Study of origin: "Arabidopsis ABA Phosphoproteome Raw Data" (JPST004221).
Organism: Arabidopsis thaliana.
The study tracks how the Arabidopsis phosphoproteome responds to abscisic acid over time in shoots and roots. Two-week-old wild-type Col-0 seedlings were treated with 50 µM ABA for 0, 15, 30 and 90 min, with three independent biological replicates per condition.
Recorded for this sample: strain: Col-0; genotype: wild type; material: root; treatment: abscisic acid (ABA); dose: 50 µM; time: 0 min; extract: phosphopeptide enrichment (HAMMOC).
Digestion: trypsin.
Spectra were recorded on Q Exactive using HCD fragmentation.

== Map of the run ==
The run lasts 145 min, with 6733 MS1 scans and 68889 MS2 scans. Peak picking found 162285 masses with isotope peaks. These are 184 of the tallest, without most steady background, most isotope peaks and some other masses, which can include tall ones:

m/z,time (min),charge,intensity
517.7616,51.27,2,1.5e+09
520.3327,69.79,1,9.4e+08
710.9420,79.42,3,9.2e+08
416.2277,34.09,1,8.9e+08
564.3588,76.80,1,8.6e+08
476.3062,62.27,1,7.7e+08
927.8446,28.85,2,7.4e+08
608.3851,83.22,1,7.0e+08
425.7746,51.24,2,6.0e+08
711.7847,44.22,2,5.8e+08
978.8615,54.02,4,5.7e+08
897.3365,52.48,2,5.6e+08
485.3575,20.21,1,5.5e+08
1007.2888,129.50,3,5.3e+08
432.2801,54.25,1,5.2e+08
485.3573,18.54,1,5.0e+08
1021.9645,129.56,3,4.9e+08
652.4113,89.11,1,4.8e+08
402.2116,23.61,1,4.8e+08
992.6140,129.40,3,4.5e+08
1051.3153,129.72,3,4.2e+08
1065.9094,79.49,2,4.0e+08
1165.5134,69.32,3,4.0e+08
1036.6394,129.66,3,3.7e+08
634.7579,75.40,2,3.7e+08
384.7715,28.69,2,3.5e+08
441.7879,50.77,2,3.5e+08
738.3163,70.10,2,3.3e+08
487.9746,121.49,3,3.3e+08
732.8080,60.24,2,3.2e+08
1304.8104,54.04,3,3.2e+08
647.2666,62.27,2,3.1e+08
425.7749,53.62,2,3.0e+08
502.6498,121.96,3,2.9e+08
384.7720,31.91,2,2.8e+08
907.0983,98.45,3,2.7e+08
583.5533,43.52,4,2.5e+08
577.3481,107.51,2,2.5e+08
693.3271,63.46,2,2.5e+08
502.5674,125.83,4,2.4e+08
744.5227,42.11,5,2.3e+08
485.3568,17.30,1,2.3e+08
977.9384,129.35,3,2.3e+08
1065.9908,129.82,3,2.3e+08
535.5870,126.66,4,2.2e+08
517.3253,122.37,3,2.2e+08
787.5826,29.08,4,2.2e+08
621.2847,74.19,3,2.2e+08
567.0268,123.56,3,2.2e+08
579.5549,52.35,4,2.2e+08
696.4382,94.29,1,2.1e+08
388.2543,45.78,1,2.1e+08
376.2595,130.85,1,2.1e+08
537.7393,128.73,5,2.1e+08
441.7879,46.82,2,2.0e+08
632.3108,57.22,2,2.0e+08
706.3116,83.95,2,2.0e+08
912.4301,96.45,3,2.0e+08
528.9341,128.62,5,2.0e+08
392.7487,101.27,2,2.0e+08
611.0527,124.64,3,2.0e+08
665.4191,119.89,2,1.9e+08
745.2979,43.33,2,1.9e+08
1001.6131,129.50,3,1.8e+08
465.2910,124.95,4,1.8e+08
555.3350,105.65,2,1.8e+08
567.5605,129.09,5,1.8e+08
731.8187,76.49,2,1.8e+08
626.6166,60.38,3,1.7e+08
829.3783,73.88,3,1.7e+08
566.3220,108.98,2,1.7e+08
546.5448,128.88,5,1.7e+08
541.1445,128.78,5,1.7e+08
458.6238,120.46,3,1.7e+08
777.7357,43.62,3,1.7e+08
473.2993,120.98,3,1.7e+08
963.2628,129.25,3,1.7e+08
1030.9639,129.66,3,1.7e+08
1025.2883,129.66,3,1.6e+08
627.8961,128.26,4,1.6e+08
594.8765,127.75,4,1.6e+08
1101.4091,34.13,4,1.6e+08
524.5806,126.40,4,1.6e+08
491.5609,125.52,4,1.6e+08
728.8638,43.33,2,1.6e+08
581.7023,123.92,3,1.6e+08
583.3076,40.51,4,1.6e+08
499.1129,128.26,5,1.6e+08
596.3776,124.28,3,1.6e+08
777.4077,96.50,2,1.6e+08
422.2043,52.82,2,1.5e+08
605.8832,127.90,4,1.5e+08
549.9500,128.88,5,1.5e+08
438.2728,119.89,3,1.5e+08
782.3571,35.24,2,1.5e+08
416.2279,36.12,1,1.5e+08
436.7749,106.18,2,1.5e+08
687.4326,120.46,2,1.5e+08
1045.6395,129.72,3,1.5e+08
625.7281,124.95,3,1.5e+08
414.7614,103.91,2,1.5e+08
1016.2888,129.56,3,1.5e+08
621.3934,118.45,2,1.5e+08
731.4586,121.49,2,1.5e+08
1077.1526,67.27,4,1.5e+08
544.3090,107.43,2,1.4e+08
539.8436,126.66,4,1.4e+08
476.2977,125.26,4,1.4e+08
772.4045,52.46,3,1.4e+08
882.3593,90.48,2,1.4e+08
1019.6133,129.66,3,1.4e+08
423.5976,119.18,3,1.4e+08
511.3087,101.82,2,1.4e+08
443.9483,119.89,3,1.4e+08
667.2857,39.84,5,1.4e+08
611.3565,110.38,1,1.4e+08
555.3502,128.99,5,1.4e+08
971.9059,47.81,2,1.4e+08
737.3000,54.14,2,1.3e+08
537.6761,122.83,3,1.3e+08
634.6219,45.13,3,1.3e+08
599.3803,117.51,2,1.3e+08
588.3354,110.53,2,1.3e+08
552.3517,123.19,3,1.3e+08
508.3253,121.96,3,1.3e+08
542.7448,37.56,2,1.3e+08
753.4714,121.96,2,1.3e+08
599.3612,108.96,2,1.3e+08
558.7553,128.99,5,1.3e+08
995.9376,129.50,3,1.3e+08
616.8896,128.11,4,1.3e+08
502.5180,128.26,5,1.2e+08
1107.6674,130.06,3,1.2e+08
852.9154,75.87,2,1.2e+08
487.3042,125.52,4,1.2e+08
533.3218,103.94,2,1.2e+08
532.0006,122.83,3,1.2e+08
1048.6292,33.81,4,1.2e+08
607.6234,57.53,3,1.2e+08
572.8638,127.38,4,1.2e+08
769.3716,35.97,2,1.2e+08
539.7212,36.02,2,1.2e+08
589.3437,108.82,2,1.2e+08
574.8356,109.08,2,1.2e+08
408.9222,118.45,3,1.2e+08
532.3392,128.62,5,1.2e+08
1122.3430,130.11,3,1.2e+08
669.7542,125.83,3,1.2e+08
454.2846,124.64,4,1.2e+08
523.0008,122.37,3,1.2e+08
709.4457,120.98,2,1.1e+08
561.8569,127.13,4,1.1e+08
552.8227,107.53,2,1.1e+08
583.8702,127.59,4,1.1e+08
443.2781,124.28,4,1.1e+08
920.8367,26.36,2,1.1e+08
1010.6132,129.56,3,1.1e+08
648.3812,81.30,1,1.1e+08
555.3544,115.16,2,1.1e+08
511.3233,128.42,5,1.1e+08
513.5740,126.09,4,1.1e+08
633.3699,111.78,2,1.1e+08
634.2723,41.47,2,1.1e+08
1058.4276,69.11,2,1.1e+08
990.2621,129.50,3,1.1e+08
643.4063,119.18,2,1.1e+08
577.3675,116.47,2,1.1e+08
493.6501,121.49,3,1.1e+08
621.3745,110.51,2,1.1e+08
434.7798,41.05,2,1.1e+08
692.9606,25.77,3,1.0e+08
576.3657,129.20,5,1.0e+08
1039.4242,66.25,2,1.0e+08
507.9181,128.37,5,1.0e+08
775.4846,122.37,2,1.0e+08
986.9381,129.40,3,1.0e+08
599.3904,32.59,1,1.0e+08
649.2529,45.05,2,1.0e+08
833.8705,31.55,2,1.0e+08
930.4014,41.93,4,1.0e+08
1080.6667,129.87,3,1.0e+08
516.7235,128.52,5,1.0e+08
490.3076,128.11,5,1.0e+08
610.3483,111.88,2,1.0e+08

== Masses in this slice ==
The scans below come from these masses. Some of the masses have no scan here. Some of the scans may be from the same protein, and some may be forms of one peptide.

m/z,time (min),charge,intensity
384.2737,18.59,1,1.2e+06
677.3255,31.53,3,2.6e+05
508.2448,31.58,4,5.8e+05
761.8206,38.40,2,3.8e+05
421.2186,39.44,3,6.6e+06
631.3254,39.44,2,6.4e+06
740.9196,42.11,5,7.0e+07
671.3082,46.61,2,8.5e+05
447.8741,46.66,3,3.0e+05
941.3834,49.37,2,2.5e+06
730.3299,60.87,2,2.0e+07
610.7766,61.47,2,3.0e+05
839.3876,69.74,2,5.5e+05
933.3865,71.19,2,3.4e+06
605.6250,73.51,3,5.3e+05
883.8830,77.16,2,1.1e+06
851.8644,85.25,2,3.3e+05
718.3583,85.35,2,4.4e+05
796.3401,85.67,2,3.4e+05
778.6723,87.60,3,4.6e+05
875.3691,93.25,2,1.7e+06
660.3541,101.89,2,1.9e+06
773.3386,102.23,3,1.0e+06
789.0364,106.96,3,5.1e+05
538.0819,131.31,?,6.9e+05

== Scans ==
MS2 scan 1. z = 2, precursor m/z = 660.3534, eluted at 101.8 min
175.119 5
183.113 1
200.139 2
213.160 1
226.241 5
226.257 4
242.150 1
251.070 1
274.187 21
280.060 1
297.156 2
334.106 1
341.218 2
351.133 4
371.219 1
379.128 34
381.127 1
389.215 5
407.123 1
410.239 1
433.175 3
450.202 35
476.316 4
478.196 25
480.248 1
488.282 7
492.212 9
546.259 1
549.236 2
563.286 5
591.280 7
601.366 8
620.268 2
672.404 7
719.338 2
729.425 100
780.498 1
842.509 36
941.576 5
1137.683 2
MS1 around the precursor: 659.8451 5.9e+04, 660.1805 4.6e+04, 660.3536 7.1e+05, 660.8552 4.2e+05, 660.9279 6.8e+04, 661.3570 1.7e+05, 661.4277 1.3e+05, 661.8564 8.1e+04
What it could be:
1. VC[+47.9847]QVIGAIVDVR (0.90)
Protein: ATP synthase subunit beta-1, mitochondrial (At5g08670, P83483) (or a close relative)
Fragment annotation:
ion	m/z
y1	175.119
int(VI)	213.160
int(IGA)	242.150
b2	251.070
y2	274.187
int(C[+47.9847]Q)	280.060
int(QVI)	341.218
a3	351.133
b3	379.128
y3	389.215
a4	450.202
b4	478.196
y4	488.282
int(C[+47.9847]QVI)	492.212
a5	563.286
b5	591.280
y5	601.366
y6	672.404
b7	719.338
y7	729.425
y8	842.509
y9	941.576

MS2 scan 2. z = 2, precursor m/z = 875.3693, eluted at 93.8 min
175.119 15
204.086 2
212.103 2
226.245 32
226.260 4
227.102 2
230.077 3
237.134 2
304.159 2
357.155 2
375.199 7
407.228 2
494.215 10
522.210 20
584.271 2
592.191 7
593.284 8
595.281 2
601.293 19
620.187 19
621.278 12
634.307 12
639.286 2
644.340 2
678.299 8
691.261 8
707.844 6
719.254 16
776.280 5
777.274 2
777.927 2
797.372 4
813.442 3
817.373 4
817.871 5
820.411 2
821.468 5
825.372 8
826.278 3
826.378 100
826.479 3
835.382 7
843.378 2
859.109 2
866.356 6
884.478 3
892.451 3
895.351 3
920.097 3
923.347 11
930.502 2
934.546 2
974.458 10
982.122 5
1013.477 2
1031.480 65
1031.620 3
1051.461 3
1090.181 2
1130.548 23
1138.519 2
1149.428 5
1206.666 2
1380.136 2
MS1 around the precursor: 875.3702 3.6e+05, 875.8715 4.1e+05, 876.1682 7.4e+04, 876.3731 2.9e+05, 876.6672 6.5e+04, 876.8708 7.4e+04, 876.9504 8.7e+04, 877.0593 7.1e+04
What it could be:
1. [-17.0265]-QGS[+79.9663]FHVGFPEPEAER (0.99)
Protein: At5g47730 (MCA23.5, Q9FIK6)
Fragment annotation:
ion	m/z
y1	175.119
int(PE)	227.102
int(HV)	237.134
y2	304.159
y3	375.199
b5-98	522.210
y5-17	584.271
a5	592.191
y5	601.293
b5	620.187
b6-98	621.278
y11^2+	634.307
b12-98^2+	639.286
b7-98	678.299
a6	691.261
y12^2+	707.844
b6	719.254
b7	776.280
b8-98	825.372
precursor-98^2+	826.378
precursor-18^2+	866.356
a8	895.351
b8	923.347
y8	974.458
y9-18	1013.477
y9	1031.480
b10-98	1051.461
y10	1130.548

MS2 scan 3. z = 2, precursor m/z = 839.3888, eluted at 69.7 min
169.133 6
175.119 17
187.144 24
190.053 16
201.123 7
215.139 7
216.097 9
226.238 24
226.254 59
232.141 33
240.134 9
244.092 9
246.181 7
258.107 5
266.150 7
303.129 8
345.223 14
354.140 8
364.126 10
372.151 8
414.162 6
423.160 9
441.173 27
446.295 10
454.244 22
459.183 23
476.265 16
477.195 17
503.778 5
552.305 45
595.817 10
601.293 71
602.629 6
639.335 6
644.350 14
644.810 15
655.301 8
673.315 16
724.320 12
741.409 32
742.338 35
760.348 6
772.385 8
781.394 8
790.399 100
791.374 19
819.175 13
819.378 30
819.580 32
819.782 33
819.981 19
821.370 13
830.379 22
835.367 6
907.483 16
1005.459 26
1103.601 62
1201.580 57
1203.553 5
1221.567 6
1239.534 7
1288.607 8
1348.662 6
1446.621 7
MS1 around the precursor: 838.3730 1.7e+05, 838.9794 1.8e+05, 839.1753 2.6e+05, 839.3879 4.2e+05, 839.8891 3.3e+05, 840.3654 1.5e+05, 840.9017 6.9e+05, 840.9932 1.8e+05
What it could be:
1. TGGSSSPVS[+79.9663]PPPAMIGR (0.99)
Protein: ATP-dependent helicase BRM (BRM, Q6EVK6)
Fragment annotation:
ion	m/z
y1	175.119
b3	216.097
y2	232.141
int(PPA)	266.150
b4	303.129
y3	345.223
int(PVS[+79.9663])	364.126
b5-18	372.151
y9-98^2+	454.244
b6-18	459.183
y4	476.265
b6	477.195
y10-98^2+	503.778
y11-98^2+	552.305
y12-98^2+	595.817
y11^2+	601.293
y13-98^2+	639.335
y6	644.350
y12^2+	644.810
b8-18	655.301
b8	673.315
y7	741.409
b9-98	742.338
y15^2+	760.348
precursor-98^2+	790.399
precursor-18^2+	830.379
y9-98	907.483
y9	1005.459
y11-98	1103.601
y11	1201.580
y12	1288.607
b15-98	1348.662
b15	1446.621

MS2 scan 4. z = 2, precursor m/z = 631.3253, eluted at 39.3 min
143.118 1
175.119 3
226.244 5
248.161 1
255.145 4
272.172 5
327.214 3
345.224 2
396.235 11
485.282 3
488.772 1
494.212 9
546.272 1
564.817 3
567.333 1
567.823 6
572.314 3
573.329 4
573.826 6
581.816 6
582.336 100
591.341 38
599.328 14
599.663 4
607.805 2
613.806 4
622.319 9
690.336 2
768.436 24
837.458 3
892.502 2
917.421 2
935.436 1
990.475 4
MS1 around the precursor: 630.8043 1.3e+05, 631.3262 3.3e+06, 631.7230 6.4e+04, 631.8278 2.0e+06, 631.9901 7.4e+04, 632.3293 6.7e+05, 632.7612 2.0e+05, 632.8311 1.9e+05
What it could be:
1. GLRS[+79.9663]PVSGGVPR (0.99)
Protein: ATP-dependent helicase BRM (BRM, Q6EVK6)
Fragment annotation:
ion	m/z
a2	143.118
y1	175.119
y2-17	255.145
y2	272.172
b3	327.214
b4-98	396.235
y5	485.282
b4	494.212
y10^2+	546.272
y6	572.314
precursor-98^2+	582.336
precursor-18^2+	622.319
b6	690.336
y8	768.436
y9-98	837.458
b10-98	892.502
y9-18	917.421
y9	935.436
b10	990.475

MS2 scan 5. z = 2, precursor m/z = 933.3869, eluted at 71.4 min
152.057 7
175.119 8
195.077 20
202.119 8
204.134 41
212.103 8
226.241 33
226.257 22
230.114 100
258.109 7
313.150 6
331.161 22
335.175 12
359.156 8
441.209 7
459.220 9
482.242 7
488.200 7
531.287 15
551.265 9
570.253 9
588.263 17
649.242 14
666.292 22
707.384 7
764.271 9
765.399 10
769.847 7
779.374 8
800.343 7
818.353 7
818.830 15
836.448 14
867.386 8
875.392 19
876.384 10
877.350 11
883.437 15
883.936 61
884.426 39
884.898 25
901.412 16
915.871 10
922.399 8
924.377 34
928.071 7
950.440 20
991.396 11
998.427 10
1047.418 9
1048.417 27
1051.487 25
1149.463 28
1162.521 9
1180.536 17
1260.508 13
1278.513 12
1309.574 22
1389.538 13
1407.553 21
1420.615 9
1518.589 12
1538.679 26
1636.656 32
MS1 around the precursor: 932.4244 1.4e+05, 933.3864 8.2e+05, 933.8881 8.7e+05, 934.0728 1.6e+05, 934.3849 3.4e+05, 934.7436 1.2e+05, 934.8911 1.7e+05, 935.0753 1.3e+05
What it could be:
1. TQTQEETGNLDS[+79.9663]FMGK (0.99)
Protein: LysM domain receptor-like kinase 4 (LYK4, O64825)
Fragment annotation:
ion	m/z
a2	202.119
y2	204.134
b2-18	212.103
b2	230.114
int(QE)	258.109
b3-18	313.150
b3	331.161
y3	335.175
int(TQE)	359.156
b4-18	441.209
b4	459.220
y4	482.242
int(TQEE)	488.200
y5-98	551.265
b5-18	570.253
b5	588.263
y5	649.242
y6-98	666.292
y6	764.271
y14-98^2+	769.847
y7-98	779.374
b7-18	800.343
b7	818.353
y14^2+	818.830
y7	877.350
precursor-18^2+	924.377
y9-98	950.440
y8	991.396
y9	1048.417
y10-98	1051.487
y10	1149.463
y11-98	1180.536
y11-18	1260.508
y11	1278.513
y12-98	1309.574
y12-18	1389.538
y12	1407.553
y13-17	1518.589
y14-98	1538.679
y14	1636.656

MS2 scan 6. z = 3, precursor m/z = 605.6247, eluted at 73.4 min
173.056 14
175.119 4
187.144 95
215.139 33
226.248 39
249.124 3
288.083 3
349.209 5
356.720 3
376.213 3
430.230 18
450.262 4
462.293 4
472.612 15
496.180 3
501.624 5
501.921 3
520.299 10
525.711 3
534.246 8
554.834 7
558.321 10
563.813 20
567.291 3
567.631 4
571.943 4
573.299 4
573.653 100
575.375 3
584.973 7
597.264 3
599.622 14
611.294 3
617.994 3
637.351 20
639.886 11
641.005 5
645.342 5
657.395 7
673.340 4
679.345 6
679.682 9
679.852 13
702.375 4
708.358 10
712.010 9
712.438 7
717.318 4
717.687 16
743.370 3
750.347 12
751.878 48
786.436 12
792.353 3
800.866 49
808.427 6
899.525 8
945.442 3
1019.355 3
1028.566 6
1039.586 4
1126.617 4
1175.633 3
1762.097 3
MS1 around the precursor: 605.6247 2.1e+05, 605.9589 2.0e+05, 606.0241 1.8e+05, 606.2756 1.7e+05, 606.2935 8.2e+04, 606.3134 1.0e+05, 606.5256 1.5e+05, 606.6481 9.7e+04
What it could be:
1. TLSGS[+79.9663]NFEIEVKPADK (0.98)
Protein: Ubiquitin receptor RAD23d (RAD23D, Q84L30)
Fragment annotation:
ion	m/z
a2	187.144
b2	215.139
y4	430.230
y8^2+	450.262
y14^3+	534.246
y5	558.321
y15^3+	571.943
precursor-18^3+	599.622
y11^2+	645.342
y6	657.395
y12-98^2+	679.852
y13-98^2+	708.358
y14-98^2+	751.878
y7	786.436
y14-17^2+	792.353
y14^2+	800.866
y15-98^2+	808.427
y8	899.525
y9	1028.566
y10	1175.633

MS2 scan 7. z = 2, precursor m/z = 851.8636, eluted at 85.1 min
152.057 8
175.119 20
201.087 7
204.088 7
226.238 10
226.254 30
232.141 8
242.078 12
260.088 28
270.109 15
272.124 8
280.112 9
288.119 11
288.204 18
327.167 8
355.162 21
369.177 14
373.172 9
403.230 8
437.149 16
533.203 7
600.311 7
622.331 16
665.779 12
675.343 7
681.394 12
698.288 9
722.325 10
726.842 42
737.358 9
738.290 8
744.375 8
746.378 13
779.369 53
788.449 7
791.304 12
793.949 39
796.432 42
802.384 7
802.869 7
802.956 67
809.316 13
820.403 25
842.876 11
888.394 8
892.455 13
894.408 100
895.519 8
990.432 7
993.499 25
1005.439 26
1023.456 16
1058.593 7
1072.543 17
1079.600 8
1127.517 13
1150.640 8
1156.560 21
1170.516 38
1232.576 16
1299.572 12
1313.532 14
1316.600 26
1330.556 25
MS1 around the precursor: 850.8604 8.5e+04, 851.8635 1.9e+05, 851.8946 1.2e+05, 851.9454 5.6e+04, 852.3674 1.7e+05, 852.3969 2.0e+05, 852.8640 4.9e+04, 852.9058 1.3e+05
What it could be:
1. DGSIC[+57.0215]FEPVNT[+79.9663]DIR (0.99)
Protein: Protein kinase domain-containing protein (C24_LOCUS13180, A0A5S9XDU5)
Fragment annotation:
ion	m/z
y1	175.119
b3-18	242.078
b3	260.088
y2	288.204
b4-18	355.162
b4	373.172
y3	403.230
int(C[+57.0215]FE)	437.149
b5	533.203
y5-98	600.311
y10^2+	665.779
y5	698.288
y11^2+	722.325
b7-18	791.304
y7-98	796.432
precursor-98^2+	802.869
b7	809.316
y7	894.408
b9	1005.439
y8	1023.456
y9-98	1072.543
y9	1170.516
y10-98	1232.576
y10-17	1313.532
y10	1330.556

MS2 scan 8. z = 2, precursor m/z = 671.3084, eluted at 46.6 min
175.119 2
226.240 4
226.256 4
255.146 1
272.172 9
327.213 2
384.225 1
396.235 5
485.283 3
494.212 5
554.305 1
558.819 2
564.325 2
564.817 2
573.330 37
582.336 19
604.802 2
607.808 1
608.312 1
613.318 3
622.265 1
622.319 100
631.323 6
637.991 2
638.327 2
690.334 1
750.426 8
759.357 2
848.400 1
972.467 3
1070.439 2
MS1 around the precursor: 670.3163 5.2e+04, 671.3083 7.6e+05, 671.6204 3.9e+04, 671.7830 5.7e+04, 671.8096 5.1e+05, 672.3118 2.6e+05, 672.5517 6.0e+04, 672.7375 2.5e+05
Against scan 4, the neutral mass is about 79.97 Da heavier. The peaks in common include scan 4's b3, b4, b6, y1, y2 and y5. Moved by the same mass: scan 4's b10 to 1070.439, y8 to 848.400.
What it could be:
1. GLRS[+79.9663]PVS[+79.9663]GGVPR (0.99)
Protein: ATP-dependent helicase BRM (BRM, Q6EVK6)
Fragment annotation:
ion	m/z
y1	175.119
y2-17	255.146
y2	272.172
b3	327.213
b4-98	396.235
y5	485.283
b4	494.212
y6-98	554.305
precursor-98^2+	622.319
b6	690.334
y8-98	750.426
b7-98	759.357
y8	848.400
b10-98	972.467
b10	1070.439

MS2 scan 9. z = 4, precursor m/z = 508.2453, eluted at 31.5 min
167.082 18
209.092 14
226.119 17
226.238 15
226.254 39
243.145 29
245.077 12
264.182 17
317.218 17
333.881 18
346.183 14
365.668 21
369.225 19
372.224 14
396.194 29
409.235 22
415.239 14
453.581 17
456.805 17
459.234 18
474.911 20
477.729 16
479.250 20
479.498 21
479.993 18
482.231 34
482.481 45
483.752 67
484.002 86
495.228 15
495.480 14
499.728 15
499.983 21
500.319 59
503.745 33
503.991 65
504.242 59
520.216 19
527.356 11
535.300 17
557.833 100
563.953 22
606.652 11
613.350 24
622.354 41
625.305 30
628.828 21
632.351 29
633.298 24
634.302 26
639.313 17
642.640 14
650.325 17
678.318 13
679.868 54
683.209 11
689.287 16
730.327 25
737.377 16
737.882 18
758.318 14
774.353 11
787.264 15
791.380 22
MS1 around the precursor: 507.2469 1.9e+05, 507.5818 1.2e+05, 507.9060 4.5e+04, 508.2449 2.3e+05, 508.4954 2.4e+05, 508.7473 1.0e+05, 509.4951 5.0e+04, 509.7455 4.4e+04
What it could be:
1. NKS[+79.9663]FDDEDSTRKPIAVK (0.99)
Protein: Protein STRUBBELIG-RECEPTOR FAMILY 6 (SRF6, Q9C8M9)
Fragment annotation:
ion	m/z
b2-17	226.119
b2	243.145
int(DE)	245.077
y5^2+	264.182
y3	317.218
y9^3+	333.881
y10^3+	372.224
y11^3+	415.239
y12^3+	453.581
y8^2+	456.805
b4-98	459.234
precursor-98^4+	483.752
precursor-98^4+ M+1	484.002
y9^2+	500.319
precursor-18^4+	503.745
precursor-17^4+	503.991
precursor-17^4+ M+1	504.242
y5	527.356
y10^2+	557.833
y11-18^2+	613.350
y11^2+	622.354
y16^3+	639.313
y12^2+	679.868
b6-98	689.287
y13^2+	737.377
y13^2+ M+1	737.882
b6	787.264

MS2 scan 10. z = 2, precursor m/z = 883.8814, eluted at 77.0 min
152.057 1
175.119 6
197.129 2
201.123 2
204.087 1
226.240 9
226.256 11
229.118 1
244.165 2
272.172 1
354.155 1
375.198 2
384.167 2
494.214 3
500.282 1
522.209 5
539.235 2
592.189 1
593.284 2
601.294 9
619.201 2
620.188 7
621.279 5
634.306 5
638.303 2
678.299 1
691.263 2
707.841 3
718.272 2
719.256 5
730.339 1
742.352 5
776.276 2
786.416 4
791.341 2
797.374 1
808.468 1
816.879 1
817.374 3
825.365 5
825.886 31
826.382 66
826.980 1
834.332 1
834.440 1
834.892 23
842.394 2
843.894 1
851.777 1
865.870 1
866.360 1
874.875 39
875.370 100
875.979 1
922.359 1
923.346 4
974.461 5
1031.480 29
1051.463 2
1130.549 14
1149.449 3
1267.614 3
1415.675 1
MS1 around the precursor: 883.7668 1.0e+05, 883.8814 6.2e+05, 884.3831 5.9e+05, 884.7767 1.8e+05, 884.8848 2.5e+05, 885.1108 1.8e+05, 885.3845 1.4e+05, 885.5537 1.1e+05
Compared with scan 2, the neutral mass is about 17.02 Da heavier. Recurring here: that scan's y1, y3, y5, y8, y9, y10, y11^2+ and y12^2+.
What it could be:
1. QGS[+79.9663]FHVGFPEPEAER (0.99)
Protein: At5g47730 (MCA23.5, Q9FIK6)
Fragment annotation:
ion	m/z
y1	175.119
y3	375.198
b5-98	539.235
y5	601.294
b5-18	619.201
b5-17	620.188
y11^2+	634.306
b6-98	638.303
y12^2+	707.841
b6-18	718.272
b6-17	719.256
y6	730.339
y13-98^2+	742.352
b7-17	776.276
y13^2+	791.341
precursor-98^2+	834.892
b8-98	842.394
precursor-18^2+	874.875
precursor-17^2+	875.370
b8-18	922.359
b8-17	923.346
y8	974.461
y9	1031.480
y10	1130.549
b10-17	1149.449
y11	1267.614

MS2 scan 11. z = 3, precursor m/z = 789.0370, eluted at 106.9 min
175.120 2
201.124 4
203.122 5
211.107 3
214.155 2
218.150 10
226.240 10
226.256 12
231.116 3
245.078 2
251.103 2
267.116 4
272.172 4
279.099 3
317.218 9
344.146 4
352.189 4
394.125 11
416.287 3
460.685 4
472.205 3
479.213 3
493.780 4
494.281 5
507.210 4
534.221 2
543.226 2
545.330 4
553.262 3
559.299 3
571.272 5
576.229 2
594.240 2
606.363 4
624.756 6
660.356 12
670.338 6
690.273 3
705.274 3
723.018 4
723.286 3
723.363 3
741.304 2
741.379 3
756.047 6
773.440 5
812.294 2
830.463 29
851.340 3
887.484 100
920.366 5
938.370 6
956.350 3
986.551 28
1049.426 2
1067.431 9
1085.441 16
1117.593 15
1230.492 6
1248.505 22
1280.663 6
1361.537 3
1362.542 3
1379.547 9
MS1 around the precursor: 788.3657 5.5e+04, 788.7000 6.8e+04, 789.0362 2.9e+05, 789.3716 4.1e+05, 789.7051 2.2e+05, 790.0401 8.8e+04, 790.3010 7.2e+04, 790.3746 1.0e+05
What it could be:
1. YDDLSEQSFYMVGGIDEVVAK (0.99)
Protein: ATP synthase subunit beta-1, mitochondrial (At5g08670, P83483) (or a close relative)
Fragment annotation:
ion	m/z
y2-17	201.124
int(MV-28)	203.122
y2	218.150
int(MV)	231.116
int(DE)	245.078
a2	251.103
b2	279.099
y3	317.218
int(DDL)	344.146
b3	394.125
y4	416.287
a4	479.213
y10^2+	493.780
y10^2+ M+1	494.281
b4	507.210
y5	545.330
y11^2+	559.299
b5-18	576.229
b5	594.240
y6	660.356
b6-18	705.274
b6	723.286
y7	773.440
y8	830.463
b7	851.340
y9	887.484
b8-18	920.366
b8	938.370
y10	986.551
b9-18	1067.431
b9	1085.441
y11	1117.593
b10-18	1230.492
b10	1248.505
y12	1280.663
b11-18	1361.537
b11-18 M+1	1362.542
b11	1379.547

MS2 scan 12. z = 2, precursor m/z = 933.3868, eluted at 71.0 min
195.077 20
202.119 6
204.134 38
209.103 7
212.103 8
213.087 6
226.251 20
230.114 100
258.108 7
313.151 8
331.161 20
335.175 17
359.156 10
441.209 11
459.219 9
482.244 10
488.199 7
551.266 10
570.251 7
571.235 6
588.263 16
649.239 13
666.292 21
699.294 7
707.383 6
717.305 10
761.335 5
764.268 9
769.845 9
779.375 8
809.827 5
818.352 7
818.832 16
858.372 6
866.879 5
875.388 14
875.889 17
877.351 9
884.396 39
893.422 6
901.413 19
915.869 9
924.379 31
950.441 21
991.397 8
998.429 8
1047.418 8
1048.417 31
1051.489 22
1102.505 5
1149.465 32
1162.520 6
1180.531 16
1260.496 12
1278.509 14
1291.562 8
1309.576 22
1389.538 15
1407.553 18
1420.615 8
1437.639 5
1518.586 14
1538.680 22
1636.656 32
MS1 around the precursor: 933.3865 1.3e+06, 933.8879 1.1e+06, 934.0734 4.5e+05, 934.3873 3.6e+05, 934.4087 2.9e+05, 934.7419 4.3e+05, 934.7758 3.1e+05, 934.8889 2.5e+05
The same precursor as scan 5 and at about the same time. Shared peaks include scan 5's y7, y8, y9, y10, y11, y12, y14 and y14^2+.
What it could be:
1. TQTQEETGNLDS[+79.9663]FMGK (0.99)
Protein: LysM domain receptor-like kinase 4 (LYK4, O64825)
Fragment annotation:
ion	m/z
a2	202.119
y2	204.134
b2-18	212.103
b2-17	213.087
b2	230.114
int(QE)	258.108
b3-18	313.151
b3	331.161
y3	335.175
int(TQE)	359.156
b4-18	441.209
b4	459.219
y4	482.244
int(TQEE)	488.199
y5-98	551.266
b5-18	570.251
b5-17	571.235
b5	588.263
y5	649.239
y6-98	666.292
b6-18	699.294
b6	717.305
y6	764.268
y14-98^2+	769.845
y7-98	779.375
y14-18^2+	809.827
b7	818.352
y14^2+	818.832
y7	877.351
precursor-98^2+	884.396
y8-98	893.422
precursor-18^2+	924.379
y9-98	950.441
y8	991.397
y9	1048.417
y10-98	1051.489
b10	1102.505
y10	1149.465
y11-98	1180.531
y11-18	1260.496
y11	1278.509
y12-98	1309.576
y12-18	1389.538
y12	1407.553
y13-98	1437.639
y13-17	1518.586
y14-98	1538.680
y14	1636.656

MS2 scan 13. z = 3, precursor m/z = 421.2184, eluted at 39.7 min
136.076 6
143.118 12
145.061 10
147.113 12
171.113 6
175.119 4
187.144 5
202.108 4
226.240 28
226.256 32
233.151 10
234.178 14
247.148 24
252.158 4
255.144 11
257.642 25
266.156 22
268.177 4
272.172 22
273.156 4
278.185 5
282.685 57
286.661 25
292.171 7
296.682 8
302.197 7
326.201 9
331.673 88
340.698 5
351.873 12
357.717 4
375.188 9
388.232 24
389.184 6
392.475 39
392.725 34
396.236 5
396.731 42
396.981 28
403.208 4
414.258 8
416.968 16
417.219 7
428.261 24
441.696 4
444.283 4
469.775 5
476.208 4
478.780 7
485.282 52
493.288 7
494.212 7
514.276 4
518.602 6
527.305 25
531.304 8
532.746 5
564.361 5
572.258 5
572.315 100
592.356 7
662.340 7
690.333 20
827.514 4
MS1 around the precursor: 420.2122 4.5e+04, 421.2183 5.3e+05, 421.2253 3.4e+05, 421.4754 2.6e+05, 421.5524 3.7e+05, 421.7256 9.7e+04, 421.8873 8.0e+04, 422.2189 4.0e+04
The same neutral mass as scan 4, at another charge and at about the same time. The peaks in common include scan 4's b4, b6, y1, y2, y5 and y6.
What it could be:
1. GLRS[+79.9663]PVSGGVPR (0.99)
Protein: ATP-dependent helicase BRM (BRM, Q6EVK6)
Fragment annotation:
ion	m/z
a2	143.118
b2	171.113
y1	175.119
b5-98^2+	247.148
y2-17	255.144
y2	272.172
y6^2+	286.661
b6-98^2+	296.682
b7^2+	389.184
b4-98	396.236
y4	428.261
y5	485.282
b5-98	493.288
b4	494.212
y6	572.315
b6-98	592.356
a6	662.340
b6	690.333

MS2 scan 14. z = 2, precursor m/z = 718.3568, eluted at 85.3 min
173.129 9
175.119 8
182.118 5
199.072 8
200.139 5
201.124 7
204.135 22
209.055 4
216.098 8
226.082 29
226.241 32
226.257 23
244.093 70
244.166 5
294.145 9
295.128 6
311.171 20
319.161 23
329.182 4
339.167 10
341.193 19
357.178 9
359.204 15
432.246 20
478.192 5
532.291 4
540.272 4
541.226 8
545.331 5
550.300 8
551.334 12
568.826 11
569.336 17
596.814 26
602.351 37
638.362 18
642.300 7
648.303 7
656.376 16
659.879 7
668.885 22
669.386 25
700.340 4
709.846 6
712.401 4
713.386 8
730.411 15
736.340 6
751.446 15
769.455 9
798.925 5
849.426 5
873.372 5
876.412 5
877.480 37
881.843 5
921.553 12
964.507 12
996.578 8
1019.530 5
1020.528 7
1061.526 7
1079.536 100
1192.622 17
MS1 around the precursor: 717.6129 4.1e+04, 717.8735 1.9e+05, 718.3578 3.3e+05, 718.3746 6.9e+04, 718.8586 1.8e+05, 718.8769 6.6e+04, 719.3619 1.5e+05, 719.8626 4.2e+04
What it could be:
1. ENIN[+0.9840]SFQGLLDGK (0.99)
Protein: ATP synthase subunit beta-1, mitochondrial (At5g08670, P83483) (or a close relative)
Fragment annotation:
ion	m/z
y2	204.135
a2	216.098
b2-18	226.082
b2	244.093
y3	319.161
a3	329.182
b3-18	339.167
b3	357.178
y4	432.246
int(N[+0.9840]SFQ)	478.192
y10^2+	540.272
b5-18	541.226
y5	545.331
y11^2+	596.814
y6	602.351
precursor-17^2+	709.846
y7-18	712.401
y7-17	713.386
y7	730.411
b8-18	873.372
y8	877.480
y9	964.507
y10-18	1061.526
y10	1079.536
y11	1192.622

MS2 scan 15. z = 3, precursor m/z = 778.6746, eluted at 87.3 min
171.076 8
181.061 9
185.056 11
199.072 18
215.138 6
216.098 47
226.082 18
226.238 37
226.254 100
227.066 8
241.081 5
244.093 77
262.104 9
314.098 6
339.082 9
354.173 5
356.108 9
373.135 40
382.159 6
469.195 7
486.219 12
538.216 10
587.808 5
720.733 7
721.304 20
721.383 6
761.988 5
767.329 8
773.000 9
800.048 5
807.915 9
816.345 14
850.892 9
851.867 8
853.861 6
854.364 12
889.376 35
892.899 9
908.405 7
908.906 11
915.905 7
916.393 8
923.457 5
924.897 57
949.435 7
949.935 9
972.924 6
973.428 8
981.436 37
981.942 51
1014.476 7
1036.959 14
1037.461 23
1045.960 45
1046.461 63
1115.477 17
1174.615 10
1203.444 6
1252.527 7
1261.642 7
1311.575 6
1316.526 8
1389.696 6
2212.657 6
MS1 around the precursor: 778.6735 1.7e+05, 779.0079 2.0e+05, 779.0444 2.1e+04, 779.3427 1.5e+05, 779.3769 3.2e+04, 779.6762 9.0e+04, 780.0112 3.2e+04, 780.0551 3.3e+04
What it could be:
1. NEELAANYLLDHM[+15.9949]HEFEDQ (0.99)
Protein: Ubiquitin receptor RAD23d (RAD23D, Q84L30)
Fragment annotation:
ion	m/z
a2	216.098
b2-18	226.082
b2-17	227.066
b2	244.093
y2	262.104
b3-17	356.108
b3	373.135
b4-17	469.195
b4	486.219
y4	538.216
precursor-17^3+	773.000
y13^2+	853.861
y13^2+ M+1	854.364
y14^2+	889.376
y15-64^2+	892.899
y15-17^2+	916.393
y15^2+	924.897
y16-64^2+	949.435
y16-64^2+ M+1	949.935
y16-17^2+	972.924
y16-17^2+ M+1	973.428
y16^2+	981.436
y16^2+ M+1	981.942
b17^2+	1036.959
b17^2+ M+1	1037.461
y17^2+	1045.960
y17^2+ M+1	1046.461
y9	1203.444
y10-64	1252.527
y10	1316.526

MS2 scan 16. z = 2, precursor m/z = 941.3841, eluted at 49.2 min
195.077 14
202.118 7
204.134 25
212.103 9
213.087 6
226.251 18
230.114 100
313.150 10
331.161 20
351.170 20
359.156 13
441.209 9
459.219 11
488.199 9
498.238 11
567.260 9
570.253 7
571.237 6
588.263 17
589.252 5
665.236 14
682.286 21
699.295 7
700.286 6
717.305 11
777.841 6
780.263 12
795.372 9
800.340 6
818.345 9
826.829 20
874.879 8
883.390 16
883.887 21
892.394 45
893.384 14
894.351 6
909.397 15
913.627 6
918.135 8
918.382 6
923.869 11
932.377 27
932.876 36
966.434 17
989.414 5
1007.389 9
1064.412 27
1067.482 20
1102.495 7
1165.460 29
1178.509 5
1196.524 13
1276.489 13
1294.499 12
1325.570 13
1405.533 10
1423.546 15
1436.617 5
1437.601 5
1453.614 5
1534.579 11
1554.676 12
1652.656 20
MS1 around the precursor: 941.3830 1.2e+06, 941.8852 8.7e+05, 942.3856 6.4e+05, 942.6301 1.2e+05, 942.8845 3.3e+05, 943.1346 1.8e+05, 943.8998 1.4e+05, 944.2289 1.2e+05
Against scan 5, this peptide measures about 15.99 Da heavier. The peaks in common include scan 5's b2, b3, b4, b5, b7 and y2. Moved by the same mass: scan 5's y3 to 351.170, y4 to 498.238, y5 to 665.236, y6 to 780.263, y8 to 1007.389.
What it could be:
1. TQTQEETGNLDS[+79.9663]FM[+15.9949]GK (0.99)
Protein: LysM domain receptor-like kinase 4 (LYK4, O64825)
Fragment annotation:
ion	m/z
a2	202.118
y2	204.134
b2-18	212.103
b2-17	213.087
b2	230.114
b3-18	313.150
b3	331.161
y3	351.170
int(TQE)	359.156
b4-18	441.209
b4	459.219
int(TQEE)	488.199
y4	498.238
y5-98	567.260
b5-18	570.253
b5-17	571.237
b5	588.263
y5	665.236
y6-98	682.286
b6-18	699.295
b6	717.305
y14-98^2+	777.841
y6	780.263
y7-98	795.372
b7-18	800.340
b7	818.345
y14^2+	826.829
precursor-98^2+	892.394
precursor-18^2+	932.377
precursor-17^2+	932.876
y9-98	966.434
b9	989.414
y8	1007.389
y9	1064.412
y10-98	1067.482
b10	1102.495
y10	1165.460
y11-98	1196.524
y11-18	1276.489
y11	1294.499
y12-98	1325.570
y12-18	1405.533
y12	1423.546
y13-98	1453.614
y13-17	1534.579
y14-98	1554.676
y14	1652.656

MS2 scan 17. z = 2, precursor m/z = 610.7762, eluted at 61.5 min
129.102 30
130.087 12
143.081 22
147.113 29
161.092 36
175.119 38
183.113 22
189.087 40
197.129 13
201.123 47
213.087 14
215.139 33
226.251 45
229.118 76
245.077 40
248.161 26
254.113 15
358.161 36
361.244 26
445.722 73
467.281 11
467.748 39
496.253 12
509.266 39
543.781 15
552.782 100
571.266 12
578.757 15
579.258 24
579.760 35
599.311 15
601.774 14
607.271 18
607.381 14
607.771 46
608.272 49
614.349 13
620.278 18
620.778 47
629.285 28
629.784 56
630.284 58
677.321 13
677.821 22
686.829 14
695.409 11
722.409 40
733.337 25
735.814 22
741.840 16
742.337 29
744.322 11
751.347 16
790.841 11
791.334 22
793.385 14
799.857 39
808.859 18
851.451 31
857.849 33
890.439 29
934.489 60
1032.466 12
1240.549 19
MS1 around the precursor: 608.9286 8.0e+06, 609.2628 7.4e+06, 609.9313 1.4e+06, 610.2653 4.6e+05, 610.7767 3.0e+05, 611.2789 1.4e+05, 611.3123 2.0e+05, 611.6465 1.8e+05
What it could be:
1. STT[+79.9663]EDFVLTK (0.99)
Protein: LysM domain receptor-like kinase 4 (LYK4, O64825)
Fragment annotation:
ion	m/z
y1-18	129.102
y1-17	130.087
y1	147.113
a2	161.092
b2	189.087
y2	248.161
y3	361.244
y8-98^2+	467.748
precursor-18^2+	601.774
y5	607.381
y6	722.409
y7	851.451
y8-98	934.489
y8	1032.466

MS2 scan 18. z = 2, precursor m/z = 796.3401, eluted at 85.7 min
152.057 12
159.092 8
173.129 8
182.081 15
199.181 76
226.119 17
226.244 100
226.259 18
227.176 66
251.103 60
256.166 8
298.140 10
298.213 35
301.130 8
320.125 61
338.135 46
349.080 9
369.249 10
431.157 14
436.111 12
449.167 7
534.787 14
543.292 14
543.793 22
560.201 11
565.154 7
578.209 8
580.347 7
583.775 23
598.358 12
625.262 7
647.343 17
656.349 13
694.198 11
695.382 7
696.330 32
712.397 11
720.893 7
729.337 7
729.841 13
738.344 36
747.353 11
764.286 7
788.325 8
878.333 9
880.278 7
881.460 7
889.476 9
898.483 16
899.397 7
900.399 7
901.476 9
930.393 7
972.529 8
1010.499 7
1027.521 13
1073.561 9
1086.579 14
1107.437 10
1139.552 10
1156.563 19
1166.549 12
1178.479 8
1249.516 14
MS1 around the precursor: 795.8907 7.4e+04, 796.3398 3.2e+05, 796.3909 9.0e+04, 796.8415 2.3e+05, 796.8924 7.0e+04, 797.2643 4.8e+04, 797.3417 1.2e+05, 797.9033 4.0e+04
What it could be:
1. ILAATQNWEESS[+79.9663]Y (0.98)
Protein: LysM domain receptor-like kinase 4 (LYK4, O64825)
Fragment annotation:
ion	m/z
immonium W	159.092
y1	182.081
a2	199.181
b2	227.176
y2-98	251.103
int(LAA)	256.166
b3	298.213
int(NW)	301.130
y3-98	338.135
y2	349.080
b4	369.249
y3	436.111
y4	565.154
b6-18	580.347
b6	598.358
y5	694.198
b7	712.397
precursor-98^2+	747.353
y6	880.278
b8-17	881.460
b8	898.483
b9-17	1010.499
b9	1027.521
b10	1156.563

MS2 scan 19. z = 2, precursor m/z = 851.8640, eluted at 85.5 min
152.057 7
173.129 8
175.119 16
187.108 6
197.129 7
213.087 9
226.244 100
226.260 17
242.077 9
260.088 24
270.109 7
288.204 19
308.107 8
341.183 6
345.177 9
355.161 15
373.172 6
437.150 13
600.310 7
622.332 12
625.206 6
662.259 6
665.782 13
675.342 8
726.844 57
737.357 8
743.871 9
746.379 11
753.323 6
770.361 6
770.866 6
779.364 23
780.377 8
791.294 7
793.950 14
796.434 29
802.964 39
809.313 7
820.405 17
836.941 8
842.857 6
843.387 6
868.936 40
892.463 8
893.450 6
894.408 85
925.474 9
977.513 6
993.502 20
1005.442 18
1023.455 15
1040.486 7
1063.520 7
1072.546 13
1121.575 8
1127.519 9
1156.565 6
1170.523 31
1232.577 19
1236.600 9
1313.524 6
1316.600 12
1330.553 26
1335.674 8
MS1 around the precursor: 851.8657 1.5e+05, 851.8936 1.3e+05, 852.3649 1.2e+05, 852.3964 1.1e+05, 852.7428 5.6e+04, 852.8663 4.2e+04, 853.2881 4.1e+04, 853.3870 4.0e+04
The same precursor as scan 7 and at about the same time. The peaks in common include that scan's b9, y1, y2, y7, y8, y9, y10 and y10^2+.
What it could be:
1. DGSIC[+57.0215]FEPVNT[+79.9663]DIR (0.99)
Protein: Protein kinase domain-containing protein (C24_LOCUS13180, A0A5S9XDU5)
Fragment annotation:
ion	m/z
y1	175.119
b3-18	242.077
b3	260.088
y2	288.204
a4	345.177
b4-18	355.161
b4	373.172
int(C[+57.0215]FE)	437.150
y5-98	600.310
b6-18	662.259
y10^2+	665.782
y7-98	796.434
b7	809.313
precursor-18^2+	842.857
y7	894.408
y8-98	925.474
b9	1005.442
y8	1023.455
y9-98	1072.546
y9	1170.523
y10-98	1232.577
y10-17	1313.524
y10	1330.553

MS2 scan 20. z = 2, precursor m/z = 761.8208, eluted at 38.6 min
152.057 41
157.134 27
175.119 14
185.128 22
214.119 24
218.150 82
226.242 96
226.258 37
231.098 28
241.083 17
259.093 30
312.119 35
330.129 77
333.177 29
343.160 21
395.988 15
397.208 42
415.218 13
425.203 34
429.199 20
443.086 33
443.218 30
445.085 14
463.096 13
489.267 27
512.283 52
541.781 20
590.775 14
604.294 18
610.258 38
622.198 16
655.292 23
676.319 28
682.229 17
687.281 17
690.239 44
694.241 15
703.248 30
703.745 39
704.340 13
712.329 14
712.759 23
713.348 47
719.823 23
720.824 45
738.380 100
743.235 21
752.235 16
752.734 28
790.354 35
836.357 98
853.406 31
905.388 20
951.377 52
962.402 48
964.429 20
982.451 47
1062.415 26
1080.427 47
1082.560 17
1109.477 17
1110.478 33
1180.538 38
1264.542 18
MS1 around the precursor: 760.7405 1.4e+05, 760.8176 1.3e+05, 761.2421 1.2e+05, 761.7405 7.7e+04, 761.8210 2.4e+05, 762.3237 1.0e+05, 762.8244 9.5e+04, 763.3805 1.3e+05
What it could be:
1. EEAIEDPEPS[+79.9663]QAK (0.99)
Protein: DUF7081 domain-containing protein (At3g22520, A0A5S9XF08)
Fragment annotation:
ion	m/z
int(AI-28)	157.134
int(AI)	185.128
y2	218.150
a2	231.098
b2-18	241.083
b2	259.093
b3-18	312.119
b3	330.129
a4	415.218
b4-18	425.203
int(AIED)	429.199
b4	443.218
y5-98	512.283
y5	610.258
b6	687.281
y7-98	738.380
y7	836.357
y8-98	853.406
y8	951.377
y9-98	982.451
y9-18	1062.415
y9	1080.427
y11	1264.542

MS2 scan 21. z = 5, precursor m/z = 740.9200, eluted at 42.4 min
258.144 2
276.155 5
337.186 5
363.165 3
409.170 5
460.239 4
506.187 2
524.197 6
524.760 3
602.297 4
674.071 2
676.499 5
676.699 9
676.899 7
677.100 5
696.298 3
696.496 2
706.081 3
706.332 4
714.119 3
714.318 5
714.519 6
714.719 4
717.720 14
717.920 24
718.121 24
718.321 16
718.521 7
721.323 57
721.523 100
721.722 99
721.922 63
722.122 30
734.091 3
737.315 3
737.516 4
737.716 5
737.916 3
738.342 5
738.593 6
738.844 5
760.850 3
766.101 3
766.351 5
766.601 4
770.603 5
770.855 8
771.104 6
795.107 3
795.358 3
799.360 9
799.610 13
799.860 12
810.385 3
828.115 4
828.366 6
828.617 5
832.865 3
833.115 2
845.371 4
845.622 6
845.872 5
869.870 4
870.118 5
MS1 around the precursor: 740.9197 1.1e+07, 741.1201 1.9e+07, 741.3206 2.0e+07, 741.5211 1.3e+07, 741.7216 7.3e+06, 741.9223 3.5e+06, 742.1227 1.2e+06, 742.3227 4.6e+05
What it could be: not identified

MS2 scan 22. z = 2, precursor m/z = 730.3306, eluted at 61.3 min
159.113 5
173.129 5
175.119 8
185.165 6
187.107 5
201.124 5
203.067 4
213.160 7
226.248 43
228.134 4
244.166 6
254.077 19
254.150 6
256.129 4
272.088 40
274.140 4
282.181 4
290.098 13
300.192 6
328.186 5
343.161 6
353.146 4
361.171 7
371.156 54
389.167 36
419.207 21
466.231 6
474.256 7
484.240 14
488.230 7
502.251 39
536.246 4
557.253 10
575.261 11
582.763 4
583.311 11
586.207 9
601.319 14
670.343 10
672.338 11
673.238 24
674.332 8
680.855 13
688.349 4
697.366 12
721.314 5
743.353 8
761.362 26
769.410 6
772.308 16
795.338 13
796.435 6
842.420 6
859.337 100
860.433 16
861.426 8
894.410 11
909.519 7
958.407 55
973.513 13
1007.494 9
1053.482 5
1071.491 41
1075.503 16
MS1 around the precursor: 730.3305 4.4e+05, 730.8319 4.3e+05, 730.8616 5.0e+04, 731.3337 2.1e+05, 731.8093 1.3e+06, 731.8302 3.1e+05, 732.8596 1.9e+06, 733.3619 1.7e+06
What it could be:
1. DSSVLVSVSS[+79.9663]PM[+15.9949]R (0.99)
Protein: DUF7081 domain-containing protein (At3g22520, A0A5S9XF08)
Fragment annotation:
ion	m/z
int(SV-28)	159.113
y1	175.119
int(VL-28)	185.165
int(SV)	187.107
b2	203.067
int(VL)	213.160
int(SSV-18)	256.129
b3-18	272.088
int(SSV)	274.140
int(SVL-18)	282.181
b3	290.098
int(SVL)	300.192
a4	361.171
b4-18	371.156
b4	389.167
y3	419.207
a5	474.256
b5-18	484.240
y4-98	488.230
b5	502.251
y9^2+	536.246
y5-98	575.261
b6-18	583.311
y4	586.207
b6	601.319
b7-18	670.343
y5	673.238
y6-98	674.332
b7	688.349
y7-98	761.362
b8-18	769.410
y6	772.308
y7-64	795.338
y7	859.337
y8-98	860.433
y8-64	894.410
y8	958.407
y9-98	973.513
y9-64	1007.494
y9-18	1053.482
y9	1071.491

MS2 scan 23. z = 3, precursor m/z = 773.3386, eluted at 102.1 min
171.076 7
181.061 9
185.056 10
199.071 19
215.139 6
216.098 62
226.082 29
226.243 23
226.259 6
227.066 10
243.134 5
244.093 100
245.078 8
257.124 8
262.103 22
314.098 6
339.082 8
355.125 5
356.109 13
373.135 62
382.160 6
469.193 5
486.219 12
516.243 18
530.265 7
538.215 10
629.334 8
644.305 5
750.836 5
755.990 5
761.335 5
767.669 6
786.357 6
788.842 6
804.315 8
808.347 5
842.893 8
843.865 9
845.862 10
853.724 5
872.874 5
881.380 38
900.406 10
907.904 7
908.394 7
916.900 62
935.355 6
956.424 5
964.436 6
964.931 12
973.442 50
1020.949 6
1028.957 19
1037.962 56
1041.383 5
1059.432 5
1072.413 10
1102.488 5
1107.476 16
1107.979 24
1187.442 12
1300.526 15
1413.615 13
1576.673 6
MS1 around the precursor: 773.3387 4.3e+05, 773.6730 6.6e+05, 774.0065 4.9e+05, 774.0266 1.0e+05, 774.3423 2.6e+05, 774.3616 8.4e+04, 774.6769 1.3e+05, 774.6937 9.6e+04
Against scan 15, this peptide measures about 16.01 Da lighter. Shared peaks include scan 15's b2, b3, b4, y2 and y4. Shifted by that mass, divided by the ion's charge: that scan's b17^2+ to 1028.957, y9 to 1187.442, y10 to 1300.526, y13^2+ to 845.862, y14^2+ to 881.380.
What it could be:
1. NEELAANYLLDHMHEFEDQ (0.99)
Protein: Ubiquitin receptor RAD23d (RAD23D, Q84L30)
Fragment annotation:
ion	m/z
int(EL-28)	215.139
a2	216.098
b2-18	226.082
b2-17	227.066
int(EL)	243.134
b2	244.093
y2-17	245.078
int(AAN)	257.124
y2	262.103
b3-18	355.125
b3-17	356.109
b3	373.135
b4-17	469.193
b4	486.219
y4	538.215
precursor-17^3+	767.669
y12^2+	788.842
y6	804.315
y13^2+	845.862
y14-17^2+	872.874
y14^2+	881.380
y15-17^2+	908.394
y15^2+	916.900
y7	935.355
b16^2+	964.436
y16-17^2+	964.931
y16^2+	973.442
b17^2+	1028.957
y17^2+	1037.962
y8	1072.413
y18^2+	1102.488
y9	1187.442
y10	1300.526
y11	1413.615
y12	1576.673

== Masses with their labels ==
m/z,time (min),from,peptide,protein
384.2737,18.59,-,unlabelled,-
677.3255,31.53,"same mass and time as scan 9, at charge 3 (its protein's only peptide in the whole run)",NKS[+79.9663]FDDEDSTRKPIAVK,SRF6 (rests on one peptide)
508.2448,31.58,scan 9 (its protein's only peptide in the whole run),NKS[+79.9663]FDDEDSTRKPIAVK,SRF6 (rests on one peptide)
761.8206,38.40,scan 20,EEAIEDPEPS[+79.9663]QAK,DUF7081 domain-containing protein (A0A5S9XF08)
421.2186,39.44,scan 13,GLRS[+79.9663]PVSGGVPR,BRM
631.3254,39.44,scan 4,GLRS[+79.9663]PVSGGVPR,BRM
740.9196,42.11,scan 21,unlabelled,-
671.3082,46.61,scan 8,GLRS[+79.9663]PVS[+79.9663]GGVPR,BRM
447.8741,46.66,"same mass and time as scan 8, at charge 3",GLRS[+79.9663]PVS[+79.9663]GGVPR,BRM
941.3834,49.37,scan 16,TQTQEETGNLDS[+79.9663]FM[+15.9949]GK,LYK4
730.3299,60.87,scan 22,DSSVLVSVSS[+79.9663]PM[+15.9949]R,DUF7081 domain-containing protein (A0A5S9XF08)
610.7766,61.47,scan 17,STT[+79.9663]EDFVLTK,LYK4
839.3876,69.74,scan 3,TGGSSSPVS[+79.9663]PPPAMIGR,BRM
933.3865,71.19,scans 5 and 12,TQTQEETGNLDS[+79.9663]FMGK,LYK4
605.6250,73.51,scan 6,TLSGS[+79.9663]NFEIEVKPADK,RAD23D
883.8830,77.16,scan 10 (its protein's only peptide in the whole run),QGS[+79.9663]FHVGFPEPEAER,MCA23.5 (rests on one peptide)
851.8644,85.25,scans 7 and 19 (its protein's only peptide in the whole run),DGSIC[+57.0215]FEPVNT[+79.9663]DIR,Protein kinase domain-containing protein (A0A5S9XDU5) (rests on one peptide)
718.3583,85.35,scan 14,ENIN[+0.9840]SFQGLLDGK,At5g08670 (or a close relative)
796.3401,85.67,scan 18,ILAATQNWEESS[+79.9663]Y,LYK4
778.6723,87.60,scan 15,NEELAANYLLDHM[+15.9949]HEFEDQ,RAD23D
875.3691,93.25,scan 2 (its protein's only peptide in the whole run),[-17.0265]-QGS[+79.9663]FHVGFPEPEAER,MCA23.5 (rests on one peptide)
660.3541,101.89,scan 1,VC[+47.9847]QVIGAIVDVR,At5g08670 (or a close relative)
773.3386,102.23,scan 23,NEELAANYLLDHMHEFEDQ,RAD23D
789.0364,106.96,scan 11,YDDLSEQSFYMVGGIDEVVAK,At5g08670 (or a close relative)
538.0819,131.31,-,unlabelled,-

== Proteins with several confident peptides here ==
- Scans 1, 11 and 14: 3 peptides of ATP synthase subunit beta-1, mitochondrial (At5g08670, P83483). These scans cover residues 86-97 and 513-546 of its 556 residues. Each could also come from a close relative.
- Scans 3, 4, 8 and 13: 2 peptides of ATP-dependent helicase BRM (BRM, Q6EVK6). These scans cover residues 2117-2145 of its 2193 residues.
- Scans 5, 12, 16, 17 and 18: 3 peptides of LysM domain receptor-like kinase 4 (LYK4, O64825). These scans cover residues 303-318, 491-500 and 600-612 of its 612 residues.
- Scans 6, 15 and 23: 2 peptides of Ubiquitin receptor RAD23d (RAD23D, Q84L30). These scans cover residues 7-22 and 360-378 of its 378 residues.
- Scans 20 and 22: 2 peptides of DUF7081 domain-containing protein (At3g22520, A0A5S9XF08). These scans cover residues 68-80 and 386-398 of its 600 residues.